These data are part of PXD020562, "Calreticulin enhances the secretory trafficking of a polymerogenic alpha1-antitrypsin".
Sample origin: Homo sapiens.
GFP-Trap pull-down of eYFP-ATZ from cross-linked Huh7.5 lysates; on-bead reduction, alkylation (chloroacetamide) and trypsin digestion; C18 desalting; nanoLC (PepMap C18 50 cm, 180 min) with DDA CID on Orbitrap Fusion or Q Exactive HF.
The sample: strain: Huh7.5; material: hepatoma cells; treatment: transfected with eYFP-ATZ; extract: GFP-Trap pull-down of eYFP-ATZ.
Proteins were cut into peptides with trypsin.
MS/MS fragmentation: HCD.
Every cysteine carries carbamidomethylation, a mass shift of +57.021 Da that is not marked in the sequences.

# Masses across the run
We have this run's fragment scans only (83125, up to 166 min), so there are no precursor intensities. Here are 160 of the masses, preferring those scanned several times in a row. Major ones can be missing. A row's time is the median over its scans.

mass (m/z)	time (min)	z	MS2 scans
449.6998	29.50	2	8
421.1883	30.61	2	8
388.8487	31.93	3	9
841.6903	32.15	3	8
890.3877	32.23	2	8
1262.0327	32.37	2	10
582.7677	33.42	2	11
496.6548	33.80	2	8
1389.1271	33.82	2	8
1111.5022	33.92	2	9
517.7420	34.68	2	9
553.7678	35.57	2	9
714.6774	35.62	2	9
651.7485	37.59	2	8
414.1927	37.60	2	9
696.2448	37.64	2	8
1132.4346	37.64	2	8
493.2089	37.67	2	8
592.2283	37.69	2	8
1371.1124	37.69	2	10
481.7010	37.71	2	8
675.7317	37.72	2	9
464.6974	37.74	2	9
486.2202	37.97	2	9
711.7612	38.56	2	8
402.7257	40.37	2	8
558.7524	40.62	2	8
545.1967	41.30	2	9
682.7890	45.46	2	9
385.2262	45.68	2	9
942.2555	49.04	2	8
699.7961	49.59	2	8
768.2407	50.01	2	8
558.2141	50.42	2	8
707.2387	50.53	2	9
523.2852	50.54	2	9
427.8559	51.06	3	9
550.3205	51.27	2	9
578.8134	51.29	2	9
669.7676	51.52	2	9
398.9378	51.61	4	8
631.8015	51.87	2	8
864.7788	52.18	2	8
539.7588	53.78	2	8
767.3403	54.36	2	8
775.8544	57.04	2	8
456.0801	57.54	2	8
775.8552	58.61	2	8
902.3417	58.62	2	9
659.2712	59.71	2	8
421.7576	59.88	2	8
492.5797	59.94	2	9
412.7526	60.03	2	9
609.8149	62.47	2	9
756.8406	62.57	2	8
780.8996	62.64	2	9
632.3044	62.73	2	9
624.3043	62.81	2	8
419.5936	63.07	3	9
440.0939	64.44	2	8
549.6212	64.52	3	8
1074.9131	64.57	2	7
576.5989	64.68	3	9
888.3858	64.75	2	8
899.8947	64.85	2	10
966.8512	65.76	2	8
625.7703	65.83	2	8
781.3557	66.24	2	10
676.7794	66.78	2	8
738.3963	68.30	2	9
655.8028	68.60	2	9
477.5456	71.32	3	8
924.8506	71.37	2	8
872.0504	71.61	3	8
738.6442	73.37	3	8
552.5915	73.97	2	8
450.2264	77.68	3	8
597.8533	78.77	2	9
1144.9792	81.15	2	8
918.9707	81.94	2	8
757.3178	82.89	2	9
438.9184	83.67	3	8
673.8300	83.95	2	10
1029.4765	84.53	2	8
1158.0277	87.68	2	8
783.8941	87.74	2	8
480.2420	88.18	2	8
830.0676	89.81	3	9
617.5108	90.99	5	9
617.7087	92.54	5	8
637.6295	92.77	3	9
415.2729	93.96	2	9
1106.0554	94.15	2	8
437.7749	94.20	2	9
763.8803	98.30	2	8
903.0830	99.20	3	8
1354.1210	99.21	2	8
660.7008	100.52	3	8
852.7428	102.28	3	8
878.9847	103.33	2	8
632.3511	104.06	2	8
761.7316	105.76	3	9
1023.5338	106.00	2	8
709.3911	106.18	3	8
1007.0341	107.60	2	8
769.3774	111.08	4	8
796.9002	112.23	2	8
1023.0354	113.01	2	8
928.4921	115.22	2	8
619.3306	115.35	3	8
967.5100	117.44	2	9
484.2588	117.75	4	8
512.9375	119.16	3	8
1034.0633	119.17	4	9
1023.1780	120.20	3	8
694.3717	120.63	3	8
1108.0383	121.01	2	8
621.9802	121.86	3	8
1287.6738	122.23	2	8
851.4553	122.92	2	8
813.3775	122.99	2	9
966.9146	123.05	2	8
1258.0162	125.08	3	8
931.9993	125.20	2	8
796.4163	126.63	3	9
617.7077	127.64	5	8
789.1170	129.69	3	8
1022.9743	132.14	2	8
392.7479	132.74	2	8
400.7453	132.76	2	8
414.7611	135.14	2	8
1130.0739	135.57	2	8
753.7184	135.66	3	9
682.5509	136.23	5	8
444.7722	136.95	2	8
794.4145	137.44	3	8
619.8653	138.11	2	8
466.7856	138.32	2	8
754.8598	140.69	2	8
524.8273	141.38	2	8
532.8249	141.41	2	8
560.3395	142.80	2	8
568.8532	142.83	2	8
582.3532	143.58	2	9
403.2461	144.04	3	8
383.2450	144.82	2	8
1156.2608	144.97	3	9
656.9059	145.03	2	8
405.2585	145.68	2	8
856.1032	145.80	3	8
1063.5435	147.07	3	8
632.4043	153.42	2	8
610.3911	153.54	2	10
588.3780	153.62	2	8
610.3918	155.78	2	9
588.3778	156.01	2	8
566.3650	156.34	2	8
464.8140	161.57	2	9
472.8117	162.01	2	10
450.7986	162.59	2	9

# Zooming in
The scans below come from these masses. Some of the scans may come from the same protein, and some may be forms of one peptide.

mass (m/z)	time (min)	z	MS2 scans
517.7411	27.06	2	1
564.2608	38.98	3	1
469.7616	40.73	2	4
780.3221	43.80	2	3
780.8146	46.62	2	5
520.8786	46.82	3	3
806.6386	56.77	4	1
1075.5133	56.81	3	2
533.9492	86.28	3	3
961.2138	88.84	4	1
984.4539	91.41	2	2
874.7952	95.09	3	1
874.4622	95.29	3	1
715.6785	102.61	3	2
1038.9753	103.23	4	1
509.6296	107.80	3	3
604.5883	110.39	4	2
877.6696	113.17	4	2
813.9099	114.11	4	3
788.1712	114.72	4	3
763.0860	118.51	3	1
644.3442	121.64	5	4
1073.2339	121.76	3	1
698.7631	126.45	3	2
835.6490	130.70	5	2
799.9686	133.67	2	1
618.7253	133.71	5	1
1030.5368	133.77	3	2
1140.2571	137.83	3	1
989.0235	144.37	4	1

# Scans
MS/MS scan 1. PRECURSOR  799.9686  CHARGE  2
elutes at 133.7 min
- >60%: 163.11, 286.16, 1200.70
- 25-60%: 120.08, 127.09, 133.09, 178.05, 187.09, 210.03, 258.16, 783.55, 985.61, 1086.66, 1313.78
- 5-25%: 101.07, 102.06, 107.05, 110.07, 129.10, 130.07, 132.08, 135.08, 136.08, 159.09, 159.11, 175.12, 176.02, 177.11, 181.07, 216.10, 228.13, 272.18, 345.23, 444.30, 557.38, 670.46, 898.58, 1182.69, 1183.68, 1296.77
Best candidate: VWINTSDIILVGLR
Confidence in the match: 99%
Source protein: Eukaryotic translation initiation factor 1A, Y-chromosomal (EIF1AY, O14602) (or a close relative)
What each peak is:
y1 +R	175.12
y3 +GL	345.23
y4 +V	444.30
y5 +L	557.38
y6 +I	670.46
y7 +I	783.55
y8 +D	898.58
y9 +S	985.61
y10 +T	1086.66
y11 +N	1200.70
y12 +I	1313.78
b2 +VW	286.16
y11-H2O	1182.69
y11-NH3	1183.68
a2	258.16
NT internal	216.10
IN internal	228.13
imm(W)	159.09

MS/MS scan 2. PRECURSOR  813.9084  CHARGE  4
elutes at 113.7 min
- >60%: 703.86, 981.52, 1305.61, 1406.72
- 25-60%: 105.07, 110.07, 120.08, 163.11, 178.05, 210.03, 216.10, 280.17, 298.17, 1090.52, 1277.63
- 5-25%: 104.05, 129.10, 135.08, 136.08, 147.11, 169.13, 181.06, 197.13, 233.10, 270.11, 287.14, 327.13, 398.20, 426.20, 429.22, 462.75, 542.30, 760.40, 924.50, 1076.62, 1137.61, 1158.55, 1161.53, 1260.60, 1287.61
Best candidate: SQAEDVRVEGSFPVTMLPGDGVGPELMHAVK
Confidence in the match: 90%
Source protein: Isocitrate dehydrogenase [NAD] subunit beta, mitochondrial (IDH3B, O43837)
What each peak is:
y1 +K	147.11
y8	924.50
y8++	462.75
y9 +G	981.52
y11 +GV	1137.61
y14 +PGD	1406.72
y14++	703.86
y15++ +L	760.40
b2 +SQ	216.10
b3 +A	287.14
b11	1158.55
b12 +F	1305.61
y1-H2O	129.10
b3-NH3	270.11
PV-CO internal	169.13
PV internal	197.13
TM internal	233.10
PGDG internal	327.13
PGDGV internal	426.20
PVTM internal	429.22
PVTML internal	542.30
imm(M)	104.05
imm(H)	110.07
imm(F)	120.08

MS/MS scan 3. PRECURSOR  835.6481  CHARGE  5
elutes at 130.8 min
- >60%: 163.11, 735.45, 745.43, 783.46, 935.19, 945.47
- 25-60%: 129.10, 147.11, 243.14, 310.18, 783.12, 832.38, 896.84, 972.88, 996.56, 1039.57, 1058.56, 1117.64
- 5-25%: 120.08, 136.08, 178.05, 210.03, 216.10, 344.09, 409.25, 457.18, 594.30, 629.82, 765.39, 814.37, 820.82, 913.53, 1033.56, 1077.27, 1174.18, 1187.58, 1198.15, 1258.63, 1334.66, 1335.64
Best candidate: unassigned

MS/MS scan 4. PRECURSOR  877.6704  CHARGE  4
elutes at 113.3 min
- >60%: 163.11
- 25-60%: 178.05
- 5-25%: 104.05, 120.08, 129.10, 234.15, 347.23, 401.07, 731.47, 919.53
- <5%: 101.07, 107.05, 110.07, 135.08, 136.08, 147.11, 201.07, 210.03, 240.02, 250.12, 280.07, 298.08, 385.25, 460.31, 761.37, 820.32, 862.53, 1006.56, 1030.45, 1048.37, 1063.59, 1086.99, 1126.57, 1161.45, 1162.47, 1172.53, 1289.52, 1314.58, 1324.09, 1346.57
Best candidate: K(+68.03)EAESCDCLQGFQLTHSLGGGTGSGMGTLLISK
Confidence in the match: 15%
Runners-up: K(+68.03)EAESCDCLQGFQLTHSLGGGTGSGMGTLLLSK (confidence 15%)
The I/L forms fit the peaks equally well.
Source protein: Tubulin beta chain (TUBB, P07437) (or a close relative), if the peptide is right
What each peak is (best match):
y1 +K	147.11
y2 +S	234.15
y3 +I	347.23
y4 +L	460.31
y7 +GTL	731.47
y9 +GM	919.53
y10 +S	1006.56
y11 +G	1063.59
b8	1048.37
b9 +L	1161.45
b10 +Q	1289.52
b17++	1030.45
b18++ +L	1086.99
b21++ +GGG	1172.53
y1-H2O	129.10
b25-H2O++	1314.58
GTLL internal	385.25
imm(Q)	101.07
imm(M)	104.05
imm(H)	110.07
imm(F)	120.08

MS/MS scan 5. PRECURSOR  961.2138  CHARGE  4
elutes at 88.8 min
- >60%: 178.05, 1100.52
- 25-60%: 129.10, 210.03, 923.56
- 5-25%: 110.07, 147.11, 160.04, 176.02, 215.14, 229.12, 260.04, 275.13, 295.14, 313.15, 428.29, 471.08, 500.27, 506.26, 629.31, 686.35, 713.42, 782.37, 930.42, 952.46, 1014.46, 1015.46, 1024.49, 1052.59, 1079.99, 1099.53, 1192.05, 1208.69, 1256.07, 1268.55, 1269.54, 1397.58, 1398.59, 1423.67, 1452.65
Best candidate: HHPSNKEEEGLAN(+0.98)GSAAEPAMPNTYGVEPLPQEVLK
Confidence in the match: 65%
Runners-up: HHPSN(+0.98)KEEEGLANGSAAEPAMPNTYGVEPLPQEVLK (confidence 10%)
The site of the modification is ambiguous.
Source protein: DNA replication licensing factor MCM2 (MCM2, P49736), if the peptide is right
What each peak is (best match):
y1 +K	147.11
y6	713.42
y8 +PL	923.56
y9 +E	1052.59
y11 +GV	1208.69
b2 +HH	275.13
b18++	930.42
b20++ +PA	1014.46
b21++ +M	1079.99
y1-H2O	129.10
PNT-H2O internal	295.14
PNT internal	313.15
imm(H)	110.07

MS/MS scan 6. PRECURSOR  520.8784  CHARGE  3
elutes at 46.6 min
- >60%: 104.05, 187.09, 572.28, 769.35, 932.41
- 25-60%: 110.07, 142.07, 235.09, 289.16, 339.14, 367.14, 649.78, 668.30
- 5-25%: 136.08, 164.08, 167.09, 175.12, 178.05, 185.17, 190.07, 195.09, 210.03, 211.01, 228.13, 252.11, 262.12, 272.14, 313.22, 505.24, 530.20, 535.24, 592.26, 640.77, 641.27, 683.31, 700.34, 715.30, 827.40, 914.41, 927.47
Best candidate: MMN(+0.98)GGHYTYSENR
Confidence in the match: 99%
Source protein: Parkinson disease protein 7 (PARK7, Q99497)
What each peak is:
y1 +R	175.12
y2 +N	289.16
y4 +SE	505.24
y5 +Y	668.30
y6 +T	769.35
y7 +Y	932.41
y8++ +H	535.24
y10++ +GG	592.26
y11++ +N(+0.98)	649.78
y12++ +M	715.30
y2-NH3	272.14
y7-H2O	914.41
y11-H2O++	640.77
y11-NH3++	641.27
a2	235.09
GH-CO internal	167.09
GH internal	195.09
GGH internal	252.11
N(+0.98)GGH internal	367.14
imm(M)	104.05
imm(H)	110.07
imm(Y)	136.08

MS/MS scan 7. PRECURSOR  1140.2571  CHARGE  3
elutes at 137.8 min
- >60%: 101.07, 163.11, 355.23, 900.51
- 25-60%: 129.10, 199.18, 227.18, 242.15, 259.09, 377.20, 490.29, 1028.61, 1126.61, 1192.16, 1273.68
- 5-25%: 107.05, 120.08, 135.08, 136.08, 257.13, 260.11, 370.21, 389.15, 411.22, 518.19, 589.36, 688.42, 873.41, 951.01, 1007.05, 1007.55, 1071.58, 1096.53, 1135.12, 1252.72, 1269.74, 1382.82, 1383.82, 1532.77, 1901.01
Best candidate: ILQMEEEYIQQ(+0.98)LCEDIIQLKPDVVITEK
Confidence in the match: 20%
Runners-up: ILQMEEEYIQQLCEDIIQ(+0.98)LKPDVVITEK (confidence 15%); ILQMEEEYIQQLCEDIIQLKPDVVITEK as its M+1 isotope (confidence 15%)
Source protein: T-complex protein 1 subunit gamma (CCT3, P49368), if the peptide is right
What each peak is (best match):
y3 +TEK	377.20
y4 +I	490.29
y5 +V	589.36
y6 +V	688.42
y8 +PD	900.51
y9 +K	1028.61
y11 +QL	1269.74
y12 +I	1382.82
y17++	1007.05
y18++ +Q(+0.98)	1071.58
y20++ +IQ	1192.16
y21++ +Y	1273.68
y25++	1532.77
b2 +IL	227.18
b3 +Q	355.23
b7	873.41
y1-H2O	129.10
y11-NH3	1252.72
y19-H2O++	1126.61
a2	199.18
LQ internal	242.15
EE internal	259.09
QM internal	260.11
QME internal	389.15
PDVV internal	411.22
QMEE internal	518.19
imm(Q)	101.07
imm(Y)	136.08
y17++ isotope	1007.55
y12 isotope	1383.82

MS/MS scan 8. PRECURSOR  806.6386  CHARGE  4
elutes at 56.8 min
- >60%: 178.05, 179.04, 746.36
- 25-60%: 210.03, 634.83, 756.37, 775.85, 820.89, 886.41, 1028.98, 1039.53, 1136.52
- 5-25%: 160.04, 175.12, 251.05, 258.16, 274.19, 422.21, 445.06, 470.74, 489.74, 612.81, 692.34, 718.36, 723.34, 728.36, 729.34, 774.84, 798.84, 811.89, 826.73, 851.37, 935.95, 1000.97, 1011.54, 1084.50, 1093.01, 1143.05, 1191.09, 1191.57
Best candidate: RPQYSNPPVQGEVMEGADNQGAGEQGRPVR
Confidence in the match: 90%
Source protein: Y-box-binding protein 1 (YBX1, P67809)
What each peak is:
y1 +R	175.12
y2 +V	274.19
y12++	634.83
y13++ +D	692.34
y15++ +GA	756.37
y16++ +E	820.89
y17++ +M	886.41
y18++ +V	935.95
y20++ +GE	1028.98
y21++ +Q	1093.01
y24+++ +PPV	826.73
b6	746.36
b7++ +P	422.21
b8++ +P	470.74
b9 +V	1039.53
b11++ +QG	612.81
y16-H2O++	811.89
y21-NH3++	1084.50
b6-NH3	729.34
a6	718.36
a9	1011.54

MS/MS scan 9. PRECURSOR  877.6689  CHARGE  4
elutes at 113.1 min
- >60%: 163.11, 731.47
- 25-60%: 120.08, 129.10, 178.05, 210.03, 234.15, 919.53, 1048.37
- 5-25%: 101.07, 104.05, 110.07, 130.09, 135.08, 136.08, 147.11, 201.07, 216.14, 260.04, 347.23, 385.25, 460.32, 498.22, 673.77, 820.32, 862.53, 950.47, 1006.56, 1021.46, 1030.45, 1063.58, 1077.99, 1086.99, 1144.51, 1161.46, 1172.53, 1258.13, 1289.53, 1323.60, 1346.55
Best candidate: no confident match

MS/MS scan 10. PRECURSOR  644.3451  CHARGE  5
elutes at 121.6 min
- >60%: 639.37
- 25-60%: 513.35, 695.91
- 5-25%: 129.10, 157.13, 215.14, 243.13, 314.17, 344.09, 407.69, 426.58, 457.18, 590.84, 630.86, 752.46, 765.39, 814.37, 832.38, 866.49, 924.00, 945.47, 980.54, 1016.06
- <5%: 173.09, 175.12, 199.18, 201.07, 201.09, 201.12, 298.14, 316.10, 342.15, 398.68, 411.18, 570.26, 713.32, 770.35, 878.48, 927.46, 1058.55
Best candidate: unassigned

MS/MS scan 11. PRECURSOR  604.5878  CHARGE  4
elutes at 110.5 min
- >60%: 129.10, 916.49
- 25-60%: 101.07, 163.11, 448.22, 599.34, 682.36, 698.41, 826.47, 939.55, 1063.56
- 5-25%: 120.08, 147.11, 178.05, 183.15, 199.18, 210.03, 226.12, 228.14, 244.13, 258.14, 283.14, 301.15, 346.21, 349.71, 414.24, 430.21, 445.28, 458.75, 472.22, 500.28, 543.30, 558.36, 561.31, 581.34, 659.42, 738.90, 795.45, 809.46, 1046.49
Best candidate: KLEEVVQILGDKFPCTLVAQK
Confidence in the match: 99%
Source protein: Inosine triphosphate pyrophosphatase (ITPA, Q9BY32)
What each peak is:
y1 +K	147.11
y3 +AQ	346.21
y4 +V	445.28
y5 +L	558.36
y6 +T	659.42
y8 +PC	916.49
y8++	458.75
y9 +F	1063.56
y12++ +GDK	682.36
y13++ +L	738.90
y14++ +I	795.45
b4	500.28
b5 +V	599.34
b6 +V	698.41
b6++	349.71
b7 +Q	826.47
b8 +I	939.55
y1-H2O	129.10
y2-NH3	258.14
b5-H2O	581.34
VQ internal	228.14
DK internal	244.13
GDK internal	301.15
LGDK internal	414.24
GDKF internal	448.22
imm(Q)	101.07
imm(F)	120.08

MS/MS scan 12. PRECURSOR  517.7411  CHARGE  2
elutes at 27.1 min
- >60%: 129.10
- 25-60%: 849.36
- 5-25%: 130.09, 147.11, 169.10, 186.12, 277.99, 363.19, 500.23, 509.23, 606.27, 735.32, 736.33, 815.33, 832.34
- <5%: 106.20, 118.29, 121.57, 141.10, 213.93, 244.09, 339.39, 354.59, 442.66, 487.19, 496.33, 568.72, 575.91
Best candidate: GKNENESEK
Confidence in the match: 99%
Source protein: Eukaryotic translation initiation factor 1A, Y-chromosomal (EIF1AY, O14602) (or a close relative)
What each peak is:
y1 +K	147.11
y3 +SE	363.19
y5 +NE	606.27
y6 +E	735.32
y7 +N	849.36
b2 +GK	186.12
y1-H2O	129.10
y1-NH3	130.09
y7-NH3	832.34
b2-NH3	169.10
precursor-NH3++	509.23
NE internal	244.09

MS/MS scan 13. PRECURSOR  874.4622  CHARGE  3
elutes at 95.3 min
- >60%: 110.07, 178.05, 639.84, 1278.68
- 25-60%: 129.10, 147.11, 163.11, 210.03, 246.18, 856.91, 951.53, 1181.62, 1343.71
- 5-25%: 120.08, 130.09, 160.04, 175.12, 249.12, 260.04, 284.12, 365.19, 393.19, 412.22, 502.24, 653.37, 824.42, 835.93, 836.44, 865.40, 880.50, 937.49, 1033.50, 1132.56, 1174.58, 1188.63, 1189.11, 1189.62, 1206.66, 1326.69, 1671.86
Best candidate: KPADLQNLAPGTHPPFITFNSEVK
Confidence in the match: 90%
Source protein: Chloride intracellular channel protein 4 (CLIC4, Q9Y696)
What each peak is:
y1 +K	147.11
y2 +V	246.18
y7	824.42
y8 +I	937.49
y10 +PF	1181.62
y11 +P	1278.68
y11++	639.84
y15++	835.93
b4	412.22
b6 +LQ	653.37
b8 +NL	880.50
b9 +A	951.53
b12 +PGT	1206.66
b13 +H	1343.71
y1-H2O	129.10
y1-NH3	130.09
b12-H2O	1188.63
b12-NH3	1189.62
b13-NH3	1326.69
TF internal	249.12
PAD internal	284.12
PGTH internal	393.19
imm(H)	110.07
imm(F)	120.08

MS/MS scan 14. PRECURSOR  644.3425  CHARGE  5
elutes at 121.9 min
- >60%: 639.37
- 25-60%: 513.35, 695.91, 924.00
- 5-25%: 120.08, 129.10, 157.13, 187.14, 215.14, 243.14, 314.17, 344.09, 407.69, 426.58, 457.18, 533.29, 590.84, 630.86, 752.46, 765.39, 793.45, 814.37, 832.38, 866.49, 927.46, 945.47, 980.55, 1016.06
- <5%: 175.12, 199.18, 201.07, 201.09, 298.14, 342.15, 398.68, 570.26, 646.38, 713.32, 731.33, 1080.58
Best candidate: none found

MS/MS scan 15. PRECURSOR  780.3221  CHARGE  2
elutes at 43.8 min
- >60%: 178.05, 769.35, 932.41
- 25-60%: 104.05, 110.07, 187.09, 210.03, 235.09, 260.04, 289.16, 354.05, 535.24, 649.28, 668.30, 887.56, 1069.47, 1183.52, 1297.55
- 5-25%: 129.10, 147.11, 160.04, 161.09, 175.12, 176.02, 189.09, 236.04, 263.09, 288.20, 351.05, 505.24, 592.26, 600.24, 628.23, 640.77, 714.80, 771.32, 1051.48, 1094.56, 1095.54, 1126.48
Relative to scan 6, the neutral mass is about 0.98 Da lighter. The peaks in common include scan 6's y1, y2, y4, y5, y6, y7, y8++ and y10++. Moved by the same mass, divided by the ion's charge: scan 6's y11++ to 649.28, y12++ to 714.80.
Best candidate: MMNGGHYTYSENR
Confidence in the match: 99%
Source protein: Parkinson disease protein 7 (PARK7, Q99497)
What each peak is:
y1 +R	175.12
y2 +N	289.16
y4 +SE	505.24
y5 +Y	668.30
y6 +T	769.35
y7 +Y	932.41
y8 +H	1069.47
y8++	535.24
y9 +G	1126.48
y10 +G	1183.52
y10++	592.26
y11 +N	1297.55
y11++	649.28
y12++ +M	714.80
b2 +MM	263.09
b6	628.23
y11-NH3++	640.77
a2	235.09
precursor-H2O++	771.32
imm(M)	104.05
imm(H)	110.07

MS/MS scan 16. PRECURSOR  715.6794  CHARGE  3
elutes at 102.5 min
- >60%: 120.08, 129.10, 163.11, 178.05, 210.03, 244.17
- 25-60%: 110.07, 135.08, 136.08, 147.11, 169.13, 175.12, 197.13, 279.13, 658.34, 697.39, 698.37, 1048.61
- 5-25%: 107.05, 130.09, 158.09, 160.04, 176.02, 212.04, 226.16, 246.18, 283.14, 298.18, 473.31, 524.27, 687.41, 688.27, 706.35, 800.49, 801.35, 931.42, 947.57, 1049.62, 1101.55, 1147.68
Best candidate: KIGDEYFTFITDCK(+68.03)DPK
Confidence in the match: 35%
Source protein: T-complex protein 1 subunit gamma (CCT3, P49368), if the peptide is right
What each peak is:
y1 +K	147.11
y2 +P	244.17
y7	931.42
b6	706.35
b9 +FTF	1101.55
b11++ +IT	658.34
y1-H2O	129.10
y1-NH3	130.09
y2-H2O	226.16
imm(F)	120.08
imm(Y)	136.08

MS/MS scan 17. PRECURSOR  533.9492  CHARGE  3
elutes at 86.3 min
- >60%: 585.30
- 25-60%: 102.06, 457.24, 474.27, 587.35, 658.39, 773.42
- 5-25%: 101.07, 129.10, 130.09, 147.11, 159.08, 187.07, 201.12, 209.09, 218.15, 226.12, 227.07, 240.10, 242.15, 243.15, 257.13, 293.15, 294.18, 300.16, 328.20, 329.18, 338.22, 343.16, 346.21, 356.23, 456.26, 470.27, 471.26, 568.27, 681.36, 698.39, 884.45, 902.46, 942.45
Best candidate: NKLNDLEDALQQAK
Confidence in the match: 99%
Source protein: Keratin, type II cytoskeletal 1 (KRT1, P04264) (or a close relative), a common contaminant
What each peak is:
y1 +K	147.11
y2 +A	218.15
y3 +Q	346.21
y4 +Q	474.27
y5 +L	587.35
y5++	294.18
y6 +A	658.39
y7 +D	773.42
y8 +E	902.46
b2 +NK	243.15
b3 +L	356.23
b4 +N	470.27
b5 +D	585.30
b5++	293.15
b6 +L	698.39
b8 +ED	942.45
y1-H2O	129.10
y1-NH3	130.09
y2-NH3	201.12
y3-H2O	328.20
y3-NH3	329.18
y4-H2O	456.26
y4-NH3	457.24
y8-H2O	884.45
b2-NH3	226.12
b3-H2O	338.22
b5-NH3	568.27
b6-NH3	681.36
DA-CO internal	159.08
DA internal	187.07
LQ internal	242.15
QQ internal	257.13
DAL internal	300.16
LND internal	343.16
KLND internal	471.26
imm(Q)	101.07
imm(E)	102.06

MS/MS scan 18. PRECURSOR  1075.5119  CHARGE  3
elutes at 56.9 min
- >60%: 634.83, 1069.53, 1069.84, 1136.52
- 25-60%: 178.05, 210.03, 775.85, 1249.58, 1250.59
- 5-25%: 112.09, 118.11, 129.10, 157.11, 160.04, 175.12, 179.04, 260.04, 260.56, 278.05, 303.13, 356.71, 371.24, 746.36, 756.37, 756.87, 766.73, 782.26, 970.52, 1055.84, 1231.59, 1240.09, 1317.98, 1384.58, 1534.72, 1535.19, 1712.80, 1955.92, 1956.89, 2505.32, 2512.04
Best candidate: RPQYSNPPVQ(+0.98)GEVMEGADNQGAGEQGRPVR
Confidence in the match: 30%
Runners-up: RPQYSNPPVQGEVMEGADNQGAGEQGRPVR as its M+1 isotope (confidence 20%)
The extra dalton could be deamidation or an isotope peak.
Source protein: Y-box-binding protein 1 (YBX1, P67809), if the peptide is right
What each peak is (best match):
y1 +R	175.12
y3 +PV	371.24
y6++ +QGR	356.71
y12++	634.83
y15++ +GAD	756.37
y24++	1240.09
y29++	1534.72
b6	746.36
b18	1956.89
y1-H2O	157.11
y24-NH3++	1231.59
precursor-H2O+++	1069.53
precursor-NH3+++	1069.84
imm(R-NH3)	112.09
y15++ isotope	756.87

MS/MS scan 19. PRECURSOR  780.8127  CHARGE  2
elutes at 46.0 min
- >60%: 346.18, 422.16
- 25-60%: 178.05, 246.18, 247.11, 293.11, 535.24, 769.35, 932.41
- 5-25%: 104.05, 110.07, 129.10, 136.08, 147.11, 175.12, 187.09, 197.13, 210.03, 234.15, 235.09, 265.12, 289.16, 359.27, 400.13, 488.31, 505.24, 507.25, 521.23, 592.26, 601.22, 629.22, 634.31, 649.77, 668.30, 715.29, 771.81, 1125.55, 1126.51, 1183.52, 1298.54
Same neutral mass as scan 6, in a different charge state. Shared peaks include that scan's y4, y5, y6, y7, y8++, y10++, y11++ and y12++.
Best candidate: MMN(+0.98)GGHYTYSENR
Confidence in the match: 99%
Source protein: Parkinson disease protein 7 (PARK7, Q99497)
What each peak is:
y1 +R	175.12
y2 +N	289.16
y4 +SE	505.24
y5 +Y	668.30
y6 +T	769.35
y7 +Y	932.41
y8++ +H	535.24
y9 +G	1126.51
y10 +G	1183.52
y10++	592.26
y11 +N(+0.98)	1298.54
y11++	649.77
y12++ +M	715.29
b6	629.22
a2	235.09
a6	601.22
precursor-H2O++	771.81
imm(M)	104.05
imm(H)	110.07
imm(Y)	136.08

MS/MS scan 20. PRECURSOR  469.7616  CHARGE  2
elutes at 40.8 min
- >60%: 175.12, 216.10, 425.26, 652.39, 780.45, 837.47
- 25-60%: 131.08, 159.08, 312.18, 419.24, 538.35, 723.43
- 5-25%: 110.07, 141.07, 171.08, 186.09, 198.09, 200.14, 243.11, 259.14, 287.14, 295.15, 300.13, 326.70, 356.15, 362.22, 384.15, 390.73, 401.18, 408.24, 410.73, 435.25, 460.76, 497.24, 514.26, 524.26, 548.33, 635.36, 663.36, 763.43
Best candidate: REVEIHR
Confidence in the match: 75%
Source protein: Transmembrane protein 79 (TMEM79, Q9BSE2), if the peptide is right
What each peak is:
y1 +R	175.12
y2 +H	312.18
y3 +I	425.26
b4	514.26
y2-NH3	295.15
y3-NH3	408.24
y5-H2O	635.36
b4-NH3	497.24
precursor-H2O++	460.76
imm(H)	110.07

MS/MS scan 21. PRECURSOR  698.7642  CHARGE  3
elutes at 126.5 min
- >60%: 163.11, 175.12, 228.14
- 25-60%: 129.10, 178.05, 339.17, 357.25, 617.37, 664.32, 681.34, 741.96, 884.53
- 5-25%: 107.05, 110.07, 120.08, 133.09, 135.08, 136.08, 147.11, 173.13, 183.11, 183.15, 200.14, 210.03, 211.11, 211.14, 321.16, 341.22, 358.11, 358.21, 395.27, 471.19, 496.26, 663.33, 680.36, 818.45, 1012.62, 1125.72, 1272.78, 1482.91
Best candidate: LNLVATPLFLKPGIPYPIK
Confidence in the match: 99%
Source protein: Complement C5 (C5, P01031)
What each peak is:
y1 +K	147.11
y3 +PI	357.25
y5 +PY	617.37
y8 +PGI	884.53
y9 +K	1012.62
y10 +L	1125.72
y11 +F	1272.78
y13 +PL	1482.91
y13++	741.96
b2 +LN	228.14
b3 +L	341.22
y1-H2O	129.10
b2-NH3	211.11
a2	200.14
PLF internal	358.21
imm(F)	120.08
imm(Y)	136.08

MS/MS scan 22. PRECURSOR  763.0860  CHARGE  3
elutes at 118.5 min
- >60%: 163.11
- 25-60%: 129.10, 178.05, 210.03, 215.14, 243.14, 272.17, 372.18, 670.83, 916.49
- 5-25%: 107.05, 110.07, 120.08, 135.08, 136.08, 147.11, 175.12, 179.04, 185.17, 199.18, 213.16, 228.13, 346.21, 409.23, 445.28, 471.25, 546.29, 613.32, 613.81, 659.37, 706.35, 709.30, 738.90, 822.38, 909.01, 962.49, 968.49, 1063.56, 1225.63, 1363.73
Against scan 11, this peptide measures about 128.09 Da lighter. Recurring here: that scan's y1, y3, y4, y8, y9 and y13++. Shifted by that mass: scan 11's b5 to 471.25 (b4 here).
Best candidate: LEEVVQILGDKFPCTLVAQK
Confidence in the match: 99%
Source protein: Inosine triphosphate pyrophosphatase (ITPA, Q9BY32)
What each peak is:
y1 +K	147.11
y3 +AQ	346.21
y4 +V	445.28
y8	916.49
y9 +F	1063.56
y12 +GDK	1363.73
y13++ +L	738.90
y16++ +VQI	909.01
b2 +LE	243.14
b3 +E	372.18
b4 +V	471.25
y1-H2O	129.10
a2	215.14
imm(F)	120.08

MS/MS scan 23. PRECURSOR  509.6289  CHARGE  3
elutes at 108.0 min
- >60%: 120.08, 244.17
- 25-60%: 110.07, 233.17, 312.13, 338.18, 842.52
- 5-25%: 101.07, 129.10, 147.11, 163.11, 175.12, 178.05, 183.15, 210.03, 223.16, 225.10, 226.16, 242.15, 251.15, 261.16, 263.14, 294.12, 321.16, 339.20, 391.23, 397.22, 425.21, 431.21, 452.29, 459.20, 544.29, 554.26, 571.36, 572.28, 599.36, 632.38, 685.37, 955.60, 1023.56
Best candidate: LFSSHLPIQLFPK
Confidence in the match: 99%
Source protein: Sulfotransferase 2A1 (SULT2A1, Q06520)
What each peak is:
y1 +K	147.11
y2 +P	244.17
y3 +F	391.23
y5 +QL	632.38
y7 +PI	842.52
y8 +L	955.60
b2 +LF	261.16
b5 +SSH	572.28
b6 +L	685.37
b9 +PIQ	1023.56
y1-H2O	129.10
y2-H2O	226.16
a2	233.17
a5	544.29
HL-CO internal	223.16
SH internal	225.10
IQ internal	242.15
HL internal	251.15
SSH-H2O internal	294.12
SSH internal	312.13
SHL internal	338.18
PIQ internal	339.20
SSHL internal	425.21
LPIQ internal	452.29
FSSH internal	459.20
PIQLF internal	599.36
imm(Q)	101.07
imm(H)	110.07
imm(F)	120.08

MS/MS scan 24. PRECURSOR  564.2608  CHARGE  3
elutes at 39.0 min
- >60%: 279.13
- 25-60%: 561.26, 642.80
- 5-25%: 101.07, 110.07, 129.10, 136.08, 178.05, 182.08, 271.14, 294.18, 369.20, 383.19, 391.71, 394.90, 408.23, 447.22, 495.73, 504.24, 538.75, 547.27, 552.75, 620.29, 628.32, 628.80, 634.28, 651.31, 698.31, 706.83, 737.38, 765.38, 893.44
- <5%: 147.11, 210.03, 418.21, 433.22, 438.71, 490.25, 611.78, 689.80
Best candidate: no reliable match

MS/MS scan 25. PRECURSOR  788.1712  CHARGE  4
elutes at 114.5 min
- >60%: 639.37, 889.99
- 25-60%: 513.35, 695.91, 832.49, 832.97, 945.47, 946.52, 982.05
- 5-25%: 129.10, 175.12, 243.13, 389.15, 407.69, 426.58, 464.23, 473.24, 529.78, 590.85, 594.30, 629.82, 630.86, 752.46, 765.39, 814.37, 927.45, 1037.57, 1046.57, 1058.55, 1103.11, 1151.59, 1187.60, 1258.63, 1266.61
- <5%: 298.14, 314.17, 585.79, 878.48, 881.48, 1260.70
Best candidate: KDGNASGTTLLEALDCILPPTRPTDKPLR
Confidence in the match: 90%
Source protein: Elongation factor 1-alpha 1 (EEF1A1, P68104) (or a close relative)
What each peak is:
y1 +R	175.12
y4 +KPL	513.35
y10++	590.85
y11++ +P	639.37
y11+++	426.58
y12++ +L	695.91
y13++ +I	752.46
y15++ +DC	889.99
y17++ +AL	982.05
y18++ +E	1046.57
y19++ +L	1103.11
y22++ +TTL	1260.70
b10	945.47
b10++	473.24
b11 +L	1058.55
b11++	529.78
b12 +E	1187.60
b12++	594.30
b13 +A	1258.63
b13++	629.82
y11-NH3++	630.86
y15-NH3++	881.48
y18-H2O++	1037.57
b9-H2O	814.37
b9-H2O++	407.69
b10-H2O	927.45
b10-H2O++	464.23
b12-NH3++	585.79
LE internal	243.13
LEA internal	314.17
LDC internal	389.15

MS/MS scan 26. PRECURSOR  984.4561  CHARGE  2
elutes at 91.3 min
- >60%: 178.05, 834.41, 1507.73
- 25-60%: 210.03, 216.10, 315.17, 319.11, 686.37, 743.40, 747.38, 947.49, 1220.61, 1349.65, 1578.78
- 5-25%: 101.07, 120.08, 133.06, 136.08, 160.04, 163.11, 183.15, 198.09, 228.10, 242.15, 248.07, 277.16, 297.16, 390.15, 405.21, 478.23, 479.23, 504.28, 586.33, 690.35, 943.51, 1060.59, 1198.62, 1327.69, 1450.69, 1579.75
Best candidate: no reliable match

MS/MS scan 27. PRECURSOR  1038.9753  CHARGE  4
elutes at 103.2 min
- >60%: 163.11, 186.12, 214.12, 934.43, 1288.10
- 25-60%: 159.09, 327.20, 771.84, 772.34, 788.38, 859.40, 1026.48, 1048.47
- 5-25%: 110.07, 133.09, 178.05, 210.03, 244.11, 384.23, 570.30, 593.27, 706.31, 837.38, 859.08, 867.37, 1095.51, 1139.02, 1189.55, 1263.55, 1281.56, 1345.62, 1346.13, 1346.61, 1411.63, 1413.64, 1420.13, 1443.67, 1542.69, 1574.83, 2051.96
Best candidate: NVLGWQDANSTEFDPTTSHPVVVDMPEHNPGQMGGTMR as its M+1 isotope
Confidence in the match: 85%
Source protein: CTP synthase 1 (CTPS1, P17812)
What each peak is:
y8	837.38
y9 +P	934.43
y10 +N	1048.47
y11++ +H	593.27
y13 +PE	1411.63
y13++	706.31
y14++ +M	771.84
y19	2051.96
y19++	1026.48
y24++	1288.10
y24+++	859.08
y25++ +D	1345.62
y37+++	1346.61
b2 +NV	214.12
b3 +L	327.20
b4 +G	384.23
b5 +W	570.30
b22-H2O++	1189.55
a2	186.12
GW internal	244.11
imm(H)	110.07
imm(W)	159.09
y14++ isotope	772.34

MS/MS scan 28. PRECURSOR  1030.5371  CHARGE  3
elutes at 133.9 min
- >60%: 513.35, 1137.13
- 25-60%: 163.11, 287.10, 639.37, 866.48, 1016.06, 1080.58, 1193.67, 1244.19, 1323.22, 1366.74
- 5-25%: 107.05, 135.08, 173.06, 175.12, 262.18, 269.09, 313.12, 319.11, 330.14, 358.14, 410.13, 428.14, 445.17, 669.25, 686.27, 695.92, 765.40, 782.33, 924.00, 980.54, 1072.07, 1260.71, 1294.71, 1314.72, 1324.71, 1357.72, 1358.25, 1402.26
Best candidate: no reliable match

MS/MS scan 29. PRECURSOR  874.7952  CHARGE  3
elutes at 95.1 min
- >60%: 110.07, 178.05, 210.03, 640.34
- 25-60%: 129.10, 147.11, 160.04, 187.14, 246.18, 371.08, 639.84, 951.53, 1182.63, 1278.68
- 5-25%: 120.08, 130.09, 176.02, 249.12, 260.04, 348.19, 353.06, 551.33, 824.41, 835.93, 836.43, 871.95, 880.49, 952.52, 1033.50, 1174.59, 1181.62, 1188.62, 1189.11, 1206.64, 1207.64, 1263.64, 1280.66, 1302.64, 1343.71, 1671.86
Best candidate: KPADLQNLAPGTHPPFITFNSEVK as its M+1 isotope
Confidence in the match: 90%
Source protein: Chloride intracellular channel protein 4 (CLIC4, Q9Y696)
What each peak is:
y1 +K	147.11
y2 +V	246.18
y7	824.41
y10 +PFI	1181.62
y11 +P	1278.68
y11++	639.84
y15++	835.93
b8	880.49
b9 +A	951.53
b12 +PGT	1206.64
b13 +H	1343.71
b22++	1188.62
y1-H2O	129.10
y1-NH3	130.09
imm(H)	110.07
imm(F)	120.08
y11++ isotope	640.34
y15++ isotope	836.43
b12 isotope	1207.64

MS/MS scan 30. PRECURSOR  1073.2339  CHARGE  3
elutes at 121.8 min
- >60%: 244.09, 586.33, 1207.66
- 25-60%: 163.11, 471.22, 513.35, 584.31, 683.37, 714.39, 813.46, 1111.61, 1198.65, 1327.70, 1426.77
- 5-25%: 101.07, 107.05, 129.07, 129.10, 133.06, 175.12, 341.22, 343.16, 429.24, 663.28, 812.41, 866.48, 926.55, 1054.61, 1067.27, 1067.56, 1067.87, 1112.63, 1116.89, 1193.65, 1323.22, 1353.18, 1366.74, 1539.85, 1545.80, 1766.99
Best candidate: unknown

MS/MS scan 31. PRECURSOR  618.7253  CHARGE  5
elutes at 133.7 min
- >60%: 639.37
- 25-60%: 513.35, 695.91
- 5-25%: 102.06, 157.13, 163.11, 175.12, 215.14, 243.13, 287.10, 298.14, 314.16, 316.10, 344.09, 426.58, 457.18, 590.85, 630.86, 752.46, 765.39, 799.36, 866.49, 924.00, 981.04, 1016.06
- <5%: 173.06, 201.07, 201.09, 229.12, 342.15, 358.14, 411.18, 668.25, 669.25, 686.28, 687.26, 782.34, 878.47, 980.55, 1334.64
Best candidate: no peptide assigned

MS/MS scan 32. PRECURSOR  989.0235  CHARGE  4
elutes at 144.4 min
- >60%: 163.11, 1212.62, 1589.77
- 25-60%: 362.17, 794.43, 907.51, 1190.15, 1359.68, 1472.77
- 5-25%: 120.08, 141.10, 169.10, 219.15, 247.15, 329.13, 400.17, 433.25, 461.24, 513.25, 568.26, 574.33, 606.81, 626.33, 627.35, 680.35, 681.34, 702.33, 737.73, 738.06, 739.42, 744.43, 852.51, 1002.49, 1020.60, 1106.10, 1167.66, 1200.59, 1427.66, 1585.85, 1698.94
Best candidate: FVDVLGLEEESLGSVPAPACALLLLFPLTAQHENFR
Confidence in the match: 90%
Source protein: Ubiquitin carboxyl-terminal hydrolase isozyme L1 (UCHL1, P09936)
What each peak is:
y5	702.33
y10	1212.62
y10++	606.81
y11 +F	1359.68
y11++	680.35
y12 +L	1472.77
y13 +L	1585.85
y14 +L	1698.94
y19++	1106.10
y19+++	737.73
y21++ +PA	1190.15
b2 +FV	247.15
b3 +D	362.17
b4 +V	461.24
b5 +L	574.33
b7 +GL	744.43
b11-H2O	1200.59
a2	219.15
a4	433.25
PA-CO internal	141.10
PA internal	169.10
PAC internal	329.13
APAC internal	400.17
PACAL internal	513.25
PAPACA internal	568.26
PACALL internal	626.33
imm(F)	120.08
y19+++ isotope	738.06

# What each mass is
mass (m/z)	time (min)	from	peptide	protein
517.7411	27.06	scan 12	GKNENESEK	EIF1AY (or a close relative)
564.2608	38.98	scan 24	unassigned	-
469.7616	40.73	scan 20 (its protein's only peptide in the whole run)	REVEIHR (uncertain)	TMEM79, if the peptide is right (rests on one peptide)
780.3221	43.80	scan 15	MMNGGHYTYSENR	PARK7
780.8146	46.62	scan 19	MMN(+0.98)GGHYTYSENR	PARK7
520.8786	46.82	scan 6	MMN(+0.98)GGHYTYSENR	PARK7
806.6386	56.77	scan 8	RPQYSNPPVQGEVMEGADNQGAGEQGRPVR	YBX1
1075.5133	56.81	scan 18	RPQYSNPPVQ(+0.98)GEVMEGADNQGAGEQGRPVR (only a guess)	YBX1, if the peptide is right
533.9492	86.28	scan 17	NKLNDLEDALQQAK	KRT1 (or a close relative), a contaminant
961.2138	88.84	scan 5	HHPSNKEEEGLAN(+0.98)GSAAEPAMPNTYGVEPLPQEVLK (uncertain)	MCM2, if the peptide is right
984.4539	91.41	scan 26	unassigned	-
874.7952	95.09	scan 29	KPADLQNLAPGTHPPFITFNSEVK as its M+1 isotope	CLIC4
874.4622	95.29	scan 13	KPADLQNLAPGTHPPFITFNSEVK	CLIC4
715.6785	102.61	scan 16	KIGDEYFTFITDCK(+68.03)DPK (only a guess)	CCT3, if the peptide is right
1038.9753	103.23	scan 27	NVLGWQDANSTEFDPTTSHPVVVDMPEHNPGQMGGTMR as its M+1 isotope	CTPS1
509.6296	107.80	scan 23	LFSSHLPIQLFPK	SULT2A1
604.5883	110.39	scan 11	KLEEVVQILGDKFPCTLVAQK	ITPA
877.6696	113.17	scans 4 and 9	K(+68.03)EAESCDCLQGFQLTHSLGGGTGSGMGTLLISK (only a guess)	TUBB (or a close relative), if the peptide is right
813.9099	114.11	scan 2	SQAEDVRVEGSFPVTMLPGDGVGPELMHAVK	IDH3B
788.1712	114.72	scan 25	KDGNASGTTLLEALDCILPPTRPTDKPLR	EEF1A1 (or a close relative)
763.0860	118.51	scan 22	LEEVVQILGDKFPCTLVAQK	ITPA
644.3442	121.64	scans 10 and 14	unassigned	-
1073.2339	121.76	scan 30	unassigned	-
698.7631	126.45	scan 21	LNLVATPLFLKPGIPYPIK	C5
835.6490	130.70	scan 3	unassigned	-
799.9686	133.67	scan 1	VWINTSDIILVGLR	EIF1AY (or a close relative)
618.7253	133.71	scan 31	unassigned	-
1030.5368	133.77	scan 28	unassigned	-
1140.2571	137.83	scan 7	ILQMEEEYIQQ(+0.98)LCEDIIQLKPDVVITEK (only a guess)	CCT3, if the peptide is right
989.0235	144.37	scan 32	FVDVLGLEEESLGSVPAPACALLLLFPLTAQHENFR	UCHL1

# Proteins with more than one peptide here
- Scans 1 and 12: 2 peptides of Eukaryotic translation initiation factor 1A, Y-chromosomal (EIF1AY, O14602). These scans cover residues 15-23 and 69-82 of its 144 residues. Each could also come from a close relative.
- Scans 11 and 22: 2 peptides of Inosine triphosphate pyrophosphatase (ITPA, Q9BY32). These scans cover residues 19-39 of its 194 residues.